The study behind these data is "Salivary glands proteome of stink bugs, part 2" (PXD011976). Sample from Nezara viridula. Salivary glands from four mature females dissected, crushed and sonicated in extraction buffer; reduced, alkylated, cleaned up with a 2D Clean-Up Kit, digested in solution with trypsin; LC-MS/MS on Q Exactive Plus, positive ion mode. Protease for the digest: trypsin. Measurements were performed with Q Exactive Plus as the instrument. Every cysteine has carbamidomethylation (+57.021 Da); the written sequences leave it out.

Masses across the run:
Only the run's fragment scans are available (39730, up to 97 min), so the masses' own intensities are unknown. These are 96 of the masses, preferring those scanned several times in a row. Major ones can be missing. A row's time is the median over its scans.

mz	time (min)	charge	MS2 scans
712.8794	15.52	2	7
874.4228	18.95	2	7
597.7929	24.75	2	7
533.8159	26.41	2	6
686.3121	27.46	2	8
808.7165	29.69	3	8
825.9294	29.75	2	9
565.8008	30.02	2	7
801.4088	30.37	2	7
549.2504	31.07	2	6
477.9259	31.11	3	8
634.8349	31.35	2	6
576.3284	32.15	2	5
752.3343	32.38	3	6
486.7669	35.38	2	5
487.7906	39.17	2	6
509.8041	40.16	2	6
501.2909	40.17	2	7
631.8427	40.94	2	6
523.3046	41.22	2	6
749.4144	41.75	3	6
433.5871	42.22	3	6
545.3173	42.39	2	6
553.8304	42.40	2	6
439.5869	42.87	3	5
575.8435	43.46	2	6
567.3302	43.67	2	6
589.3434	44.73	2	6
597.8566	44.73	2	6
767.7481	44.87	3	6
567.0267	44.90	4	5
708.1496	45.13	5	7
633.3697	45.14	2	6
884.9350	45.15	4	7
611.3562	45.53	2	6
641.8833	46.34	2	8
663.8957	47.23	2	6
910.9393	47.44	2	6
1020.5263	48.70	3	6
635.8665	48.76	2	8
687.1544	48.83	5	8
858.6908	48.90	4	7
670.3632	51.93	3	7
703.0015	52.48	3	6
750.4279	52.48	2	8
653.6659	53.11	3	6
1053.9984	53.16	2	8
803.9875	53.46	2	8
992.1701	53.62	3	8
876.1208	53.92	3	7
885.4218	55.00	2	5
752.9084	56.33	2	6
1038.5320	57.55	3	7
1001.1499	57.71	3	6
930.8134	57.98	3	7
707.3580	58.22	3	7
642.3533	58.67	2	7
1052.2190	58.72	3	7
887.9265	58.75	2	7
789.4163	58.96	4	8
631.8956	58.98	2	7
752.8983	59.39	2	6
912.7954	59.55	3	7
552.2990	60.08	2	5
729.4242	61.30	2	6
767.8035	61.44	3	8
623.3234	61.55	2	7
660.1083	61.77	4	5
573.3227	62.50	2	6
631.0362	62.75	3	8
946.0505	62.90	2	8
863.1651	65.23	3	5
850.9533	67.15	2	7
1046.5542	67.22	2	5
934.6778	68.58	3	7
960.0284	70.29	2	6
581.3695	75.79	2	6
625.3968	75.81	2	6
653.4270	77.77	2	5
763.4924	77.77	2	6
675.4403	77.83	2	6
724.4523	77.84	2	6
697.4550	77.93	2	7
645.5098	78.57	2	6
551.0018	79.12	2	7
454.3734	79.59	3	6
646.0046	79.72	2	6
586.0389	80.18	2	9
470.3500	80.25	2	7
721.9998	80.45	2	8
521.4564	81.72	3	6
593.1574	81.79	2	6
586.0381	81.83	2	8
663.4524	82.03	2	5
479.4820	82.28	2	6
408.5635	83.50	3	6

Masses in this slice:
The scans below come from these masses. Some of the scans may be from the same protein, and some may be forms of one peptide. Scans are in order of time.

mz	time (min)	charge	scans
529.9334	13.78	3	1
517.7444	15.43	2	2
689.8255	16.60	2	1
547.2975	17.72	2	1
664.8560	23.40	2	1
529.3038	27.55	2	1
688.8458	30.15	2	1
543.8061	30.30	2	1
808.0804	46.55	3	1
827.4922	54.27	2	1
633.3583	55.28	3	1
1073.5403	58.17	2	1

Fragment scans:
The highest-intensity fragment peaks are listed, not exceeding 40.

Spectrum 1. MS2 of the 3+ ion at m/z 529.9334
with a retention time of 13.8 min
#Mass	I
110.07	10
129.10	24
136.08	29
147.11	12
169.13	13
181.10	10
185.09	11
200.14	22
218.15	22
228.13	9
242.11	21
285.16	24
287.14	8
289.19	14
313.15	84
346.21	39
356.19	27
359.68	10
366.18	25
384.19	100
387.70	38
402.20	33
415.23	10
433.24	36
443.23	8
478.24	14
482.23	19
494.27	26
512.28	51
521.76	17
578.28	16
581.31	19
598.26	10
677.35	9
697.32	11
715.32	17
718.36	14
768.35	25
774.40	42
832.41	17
Sequences that fit:
1. EKPSSEGVPVNTESK (0.90)
Source protein: Protein lava lamp-like (NEZAVI_LOCUS9771, A0A9P0HDU5)
Peaks accounted for: y1 at 147.11, y5 at 578.28, y6 at 677.35, y7 at 774.40, y7++ at 387.70, b7 at 715.32, y1-H2O at 129.10, y10-NH3++ at 521.76, b7-H2O at 697.32

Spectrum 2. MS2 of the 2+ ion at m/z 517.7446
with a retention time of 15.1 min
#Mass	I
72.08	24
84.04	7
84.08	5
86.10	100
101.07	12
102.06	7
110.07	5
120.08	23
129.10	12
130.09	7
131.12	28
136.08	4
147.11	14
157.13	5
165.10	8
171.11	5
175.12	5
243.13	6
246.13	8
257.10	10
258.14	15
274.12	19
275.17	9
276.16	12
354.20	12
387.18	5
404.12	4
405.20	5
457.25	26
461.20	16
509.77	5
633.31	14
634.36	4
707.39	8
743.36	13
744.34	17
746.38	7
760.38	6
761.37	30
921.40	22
Sequences that fit:
1. LCQDLEEK (0.98)
Source protein: Protein lava lamp-like (NEZAVI_LOCUS9771, A0A9P0HDU5)
Peaks accounted for: y1 at 147.11, y2 at 276.16, y3 at 405.20, y5 at 633.31, y6 at 761.37, y7 at 921.40, y7++ at 461.20, b2 at 274.12, y1-H2O at 129.10, y1-NH3 at 130.09, y2-H2O at 258.14, y3-H2O at 387.18, y6-H2O at 743.36, y6-NH3 at 744.34, a2 at 246.13, int LE at 243.13, int CQD at 404.12, immonium E-H2O at 84.04, immonium K-NH3 at 84.08, immonium L/I at 86.10, immonium Q at 101.07, immonium E at 102.06

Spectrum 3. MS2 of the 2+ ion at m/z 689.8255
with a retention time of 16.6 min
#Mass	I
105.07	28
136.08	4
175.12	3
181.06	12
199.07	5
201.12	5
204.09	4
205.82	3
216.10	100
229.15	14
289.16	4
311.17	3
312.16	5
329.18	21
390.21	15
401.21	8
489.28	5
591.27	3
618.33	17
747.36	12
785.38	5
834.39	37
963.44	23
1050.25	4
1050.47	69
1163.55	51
Sequences that fit:
1. SQLSESEEVTNR (0.99)
Source protein: Protein lava lamp-like (NEZAVI_LOCUS9771, A0A9P0HDU5)
Peaks accounted for: y1 at 175.12, y2 at 289.16, y3 at 390.21, y4 at 489.28, y6 at 747.36, y7 at 834.39, y8 at 963.44, y9 at 1050.47, y10 at 1163.55, b2 at 216.10, b3 at 329.18, b2-NH3 at 199.07, b3-NH3 at 312.16, int LS at 201.12

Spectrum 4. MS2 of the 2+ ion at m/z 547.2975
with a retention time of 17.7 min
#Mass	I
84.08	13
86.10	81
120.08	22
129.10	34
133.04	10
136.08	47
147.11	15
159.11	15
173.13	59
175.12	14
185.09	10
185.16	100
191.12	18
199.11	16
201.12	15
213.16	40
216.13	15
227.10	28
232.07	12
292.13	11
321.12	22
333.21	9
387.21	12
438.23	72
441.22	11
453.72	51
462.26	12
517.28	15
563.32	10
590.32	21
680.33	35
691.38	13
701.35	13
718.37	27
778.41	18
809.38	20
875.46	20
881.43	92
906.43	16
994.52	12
Sequences that fit:
1. VLYQQESVK (0.99)
Source protein: Protein lava lamp-like (NEZAVI_LOCUS9771, A0A9P0HDU5)
Peaks accounted for: y1 at 147.11, y3 at 333.21, y4 at 462.26, y5 at 590.32, y6 at 718.37, y7 at 881.43, y7++ at 441.22, y8 at 994.52, b2 at 213.16, y1-H2O at 129.10, y6-NH3 at 701.35, a2 at 185.16, int YQ at 292.13, immonium K-NH3 at 84.08, immonium L/I at 86.10, immonium Y at 136.08
Apparently also in the isolation window: VSPEYGDAVR/2 at m/z 546.77, with y1 at 175.12, y5 at 517.28, y6 at 680.33, y7 at 809.38, y8 at 906.43

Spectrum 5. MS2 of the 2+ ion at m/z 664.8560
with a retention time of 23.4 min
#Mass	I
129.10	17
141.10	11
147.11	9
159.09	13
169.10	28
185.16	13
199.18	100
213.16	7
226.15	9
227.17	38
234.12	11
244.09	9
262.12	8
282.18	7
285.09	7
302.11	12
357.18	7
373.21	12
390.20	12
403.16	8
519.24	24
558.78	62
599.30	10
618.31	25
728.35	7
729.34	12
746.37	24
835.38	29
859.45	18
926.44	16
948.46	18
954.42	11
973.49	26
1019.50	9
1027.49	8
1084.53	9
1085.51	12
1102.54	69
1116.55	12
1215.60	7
Sequences that fit:
1. IIENLQVENEK (0.99)
Source protein: Protein lava lamp-like (NEZAVI_LOCUS9771, A0A9P0HDU5)
Peaks accounted for: y1 at 147.11, y3 at 390.20, y4 at 519.24, y5 at 618.31, y6 at 746.37, y7 at 859.45, y8 at 973.49, y9 at 1102.54, y10 at 1215.60, b2 at 227.17, y1-H2O at 129.10, y6-H2O at 728.35, y6-NH3 at 729.34, y9-H2O at 1084.53, y9-NH3 at 1085.51, y10-H2O++ at 599.30, a2 at 199.18, int EN at 244.09, int IEN at 357.18

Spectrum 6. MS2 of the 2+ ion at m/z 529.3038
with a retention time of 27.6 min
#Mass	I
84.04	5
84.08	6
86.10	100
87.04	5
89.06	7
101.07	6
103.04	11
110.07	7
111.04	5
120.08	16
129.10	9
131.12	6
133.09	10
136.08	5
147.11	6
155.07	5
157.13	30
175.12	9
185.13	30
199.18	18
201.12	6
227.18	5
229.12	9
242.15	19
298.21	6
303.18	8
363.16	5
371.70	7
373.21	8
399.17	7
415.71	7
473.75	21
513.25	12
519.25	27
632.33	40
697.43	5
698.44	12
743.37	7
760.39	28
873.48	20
Sequences that fit:
1. ALLQLSEQR (0.99)
Source protein: Protein lava lamp-like (NEZAVI_LOCUS9771, A0A9P0HDU5)
Peaks accounted for: y1 at 175.12, y2 at 303.18, y4 at 519.25, y5 at 632.33, y6 at 760.39, y7 at 873.48, b2 at 185.13, b3 at 298.21, y6-NH3 at 743.37, y6-H2O++ at 371.70, a2 at 157.13, int LL-CO at 199.18, int LS at 201.12, int LL at 227.18, int LQ at 242.15, immonium E-H2O at 84.04, immonium L/I at 86.10, immonium Q at 101.07

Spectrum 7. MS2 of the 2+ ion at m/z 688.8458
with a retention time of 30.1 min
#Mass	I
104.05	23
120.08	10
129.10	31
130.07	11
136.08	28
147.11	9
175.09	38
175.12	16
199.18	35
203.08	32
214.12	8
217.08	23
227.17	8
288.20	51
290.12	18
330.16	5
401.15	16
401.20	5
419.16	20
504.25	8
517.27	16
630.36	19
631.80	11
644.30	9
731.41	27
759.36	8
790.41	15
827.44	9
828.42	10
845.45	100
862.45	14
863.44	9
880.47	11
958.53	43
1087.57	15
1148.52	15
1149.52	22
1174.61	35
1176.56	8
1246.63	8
Sequences that fit:
1. MASEINTLNDIR (0.99)
Source protein: Protein lava lamp-like (NEZAVI_LOCUS9771, A0A9P0HDU5)
Peaks accounted for: y1 at 175.12, y2 at 288.20, y4 at 517.27, y5 at 630.36, y6 at 731.41, y7 at 845.45, y8 at 958.53, y9 at 1087.57, y10 at 1174.61, b2 at 203.08, b3 at 290.12, b4 at 419.16, y7-H2O at 827.44, y7-NH3 at 828.42, a2 at 175.09, int SE at 217.08, int SEI at 330.16, immonium M at 104.05

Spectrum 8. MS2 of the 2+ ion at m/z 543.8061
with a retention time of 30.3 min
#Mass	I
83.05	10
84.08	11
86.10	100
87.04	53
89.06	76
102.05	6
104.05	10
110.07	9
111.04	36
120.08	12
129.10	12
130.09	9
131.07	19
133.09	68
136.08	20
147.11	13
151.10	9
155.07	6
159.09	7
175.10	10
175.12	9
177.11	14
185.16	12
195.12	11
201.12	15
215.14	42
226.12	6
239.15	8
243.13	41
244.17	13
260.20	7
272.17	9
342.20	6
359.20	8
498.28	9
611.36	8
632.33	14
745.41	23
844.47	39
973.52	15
Sequences that fit:
1. IEVLNEELK (0.99)
Source protein: Protein lava lamp-like (NEZAVI_LOCUS9771, A0A9P0HDU5)
Peaks accounted for: y1 at 147.11, y2 at 260.20, y5 at 632.33, y6 at 745.41, y7 at 844.47, y8 at 973.52, b2 at 243.13, b3 at 342.20, y1-H2O at 129.10, y1-NH3 at 130.09, a2 at 215.14, immonium K-NH3 at 84.08, immonium L/I at 86.10, immonium E at 102.05

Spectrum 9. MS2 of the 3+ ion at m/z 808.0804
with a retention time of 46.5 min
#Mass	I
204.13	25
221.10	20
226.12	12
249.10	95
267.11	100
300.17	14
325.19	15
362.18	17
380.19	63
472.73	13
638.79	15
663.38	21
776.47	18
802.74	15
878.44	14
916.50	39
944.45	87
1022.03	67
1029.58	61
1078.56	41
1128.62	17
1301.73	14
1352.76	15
Sequences that fit:
1. EHITSVNSMASHVLLLEDELGK (0.90)
Source protein: Protein lava lamp-like (NEZAVI_LOCUS9771, A0A9P0HDU5)
Peaks accounted for: y2 at 204.13, y8 at 916.50, y9 at 1029.58, y12 at 1352.76, y16++ at 878.44, y19++ at 1022.03, y20++ at 1078.56, b2 at 267.11, b3 at 380.19, b2-H2O at 249.10, b3-H2O at 362.18, b12-H2O++ at 638.79

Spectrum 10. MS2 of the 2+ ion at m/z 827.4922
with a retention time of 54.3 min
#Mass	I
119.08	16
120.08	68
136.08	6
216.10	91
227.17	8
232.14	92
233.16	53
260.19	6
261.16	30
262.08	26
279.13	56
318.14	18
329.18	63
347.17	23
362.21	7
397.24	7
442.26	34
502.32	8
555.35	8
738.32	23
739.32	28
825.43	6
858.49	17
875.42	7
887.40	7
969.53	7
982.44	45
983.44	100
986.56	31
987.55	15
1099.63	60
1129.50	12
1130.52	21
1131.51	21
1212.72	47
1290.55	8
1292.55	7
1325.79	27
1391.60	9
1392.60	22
Sequences that fit:
1. TNILLLQNEIEILK (0.99)
Source protein: Protein lava lamp-like (NEZAVI_LOCUS9771, A0A9P0HDU5)
Peaks accounted for: y2 at 260.19, y4 at 502.32, y7 at 858.49, y9 at 1099.63, y10 at 1212.72, y11 at 1325.79, b2 at 216.10, b3 at 329.18, b4 at 442.26, b5 at 555.35, y8-NH3 at 969.53

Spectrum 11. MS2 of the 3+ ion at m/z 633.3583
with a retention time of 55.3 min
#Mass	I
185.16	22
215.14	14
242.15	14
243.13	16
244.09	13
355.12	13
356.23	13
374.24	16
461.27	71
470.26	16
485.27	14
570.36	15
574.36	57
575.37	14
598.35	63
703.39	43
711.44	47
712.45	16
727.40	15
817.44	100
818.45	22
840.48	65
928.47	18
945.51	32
Sequences that fit:
1. KENLIIELQNEISNLK (0.99)
Source protein: Protein lava lamp-like (NEZAVI_LOCUS9771, A0A9P0HDU5)
Peaks accounted for: y3 at 374.24, y4 at 461.27, y5 at 574.36, y6 at 703.39, y7 at 817.44, y8 at 945.51, b4 at 485.27, b5 at 598.35, b6 at 711.44, b6++ at 356.23, b7 at 840.48, y8-NH3 at 928.47, a5 at 570.36, int IE-CO at 215.14, int LQ at 242.15, int IE at 243.13, int EN at 244.09

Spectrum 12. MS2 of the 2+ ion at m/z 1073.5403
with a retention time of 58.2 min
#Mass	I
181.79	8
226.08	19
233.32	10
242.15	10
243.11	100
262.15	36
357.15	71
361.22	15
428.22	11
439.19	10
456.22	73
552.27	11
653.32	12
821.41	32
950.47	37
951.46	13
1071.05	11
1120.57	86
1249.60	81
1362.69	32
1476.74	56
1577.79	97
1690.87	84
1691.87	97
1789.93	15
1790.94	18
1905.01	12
Sequences that fit:
1. NQNVLTNLEGLESEMLVSR (0.99)
Source protein: Protein lava lamp-like (NEZAVI_LOCUS9771, A0A9P0HDU5)
Peaks accounted for: y2 at 262.15, y3 at 361.22, y7 at 821.41, y8 at 950.47, y10 at 1120.57, y11 at 1249.60, y12 at 1362.69, y13 at 1476.74, y14 at 1577.79, y15 at 1690.87, y16 at 1789.93, b2 at 243.11, b3 at 357.15, b4 at 456.22, b2-NH3 at 226.08, b4-NH3 at 439.19, b5-NH3 at 552.27, b6-NH3 at 653.32, a4 at 428.22, y15 M+1 at 1691.87, y16 M+1 at 1790.94

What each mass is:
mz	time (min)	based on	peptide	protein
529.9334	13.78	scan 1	EKPSSEGVPVNTESK	Protein lava lamp-like (A0A9P0HDU5)
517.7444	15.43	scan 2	LCQDLEEK	Protein lava lamp-like (A0A9P0HDU5)
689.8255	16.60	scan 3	SQLSESEEVTNR	Protein lava lamp-like (A0A9P0HDU5)
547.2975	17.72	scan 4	VLYQQESVK	Protein lava lamp-like (A0A9P0HDU5)
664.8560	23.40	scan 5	IIENLQVENEK	Protein lava lamp-like (A0A9P0HDU5)
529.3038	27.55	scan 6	ALLQLSEQR	Protein lava lamp-like (A0A9P0HDU5)
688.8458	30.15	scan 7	MASEINTLNDIR	Protein lava lamp-like (A0A9P0HDU5)
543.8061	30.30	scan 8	IEVLNEELK	Protein lava lamp-like (A0A9P0HDU5)
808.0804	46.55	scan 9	EHITSVNSMASHVLLLEDELGK	Protein lava lamp-like (A0A9P0HDU5)
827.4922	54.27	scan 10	TNILLLQNEIEILK	Protein lava lamp-like (A0A9P0HDU5)
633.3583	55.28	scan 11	KENLIIELQNEISNLK	Protein lava lamp-like (A0A9P0HDU5)
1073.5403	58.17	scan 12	NQNVLTNLEGLESEMLVSR	Protein lava lamp-like (A0A9P0HDU5)

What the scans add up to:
- Scans 1, 2, 3, 4, 5, 6, 7, 8, 9, 10, 11 and 12: 12 peptides of Protein lava lamp-like (NEZAVI_LOCUS9771, A0A9P0HDU5). These scans cover residues 520-530, 541-555, 577-584, 598-606, 685-706, 744-771, 874-887, 907-918, 928-936, 975-986 and 994-1009 of its 2197 residues.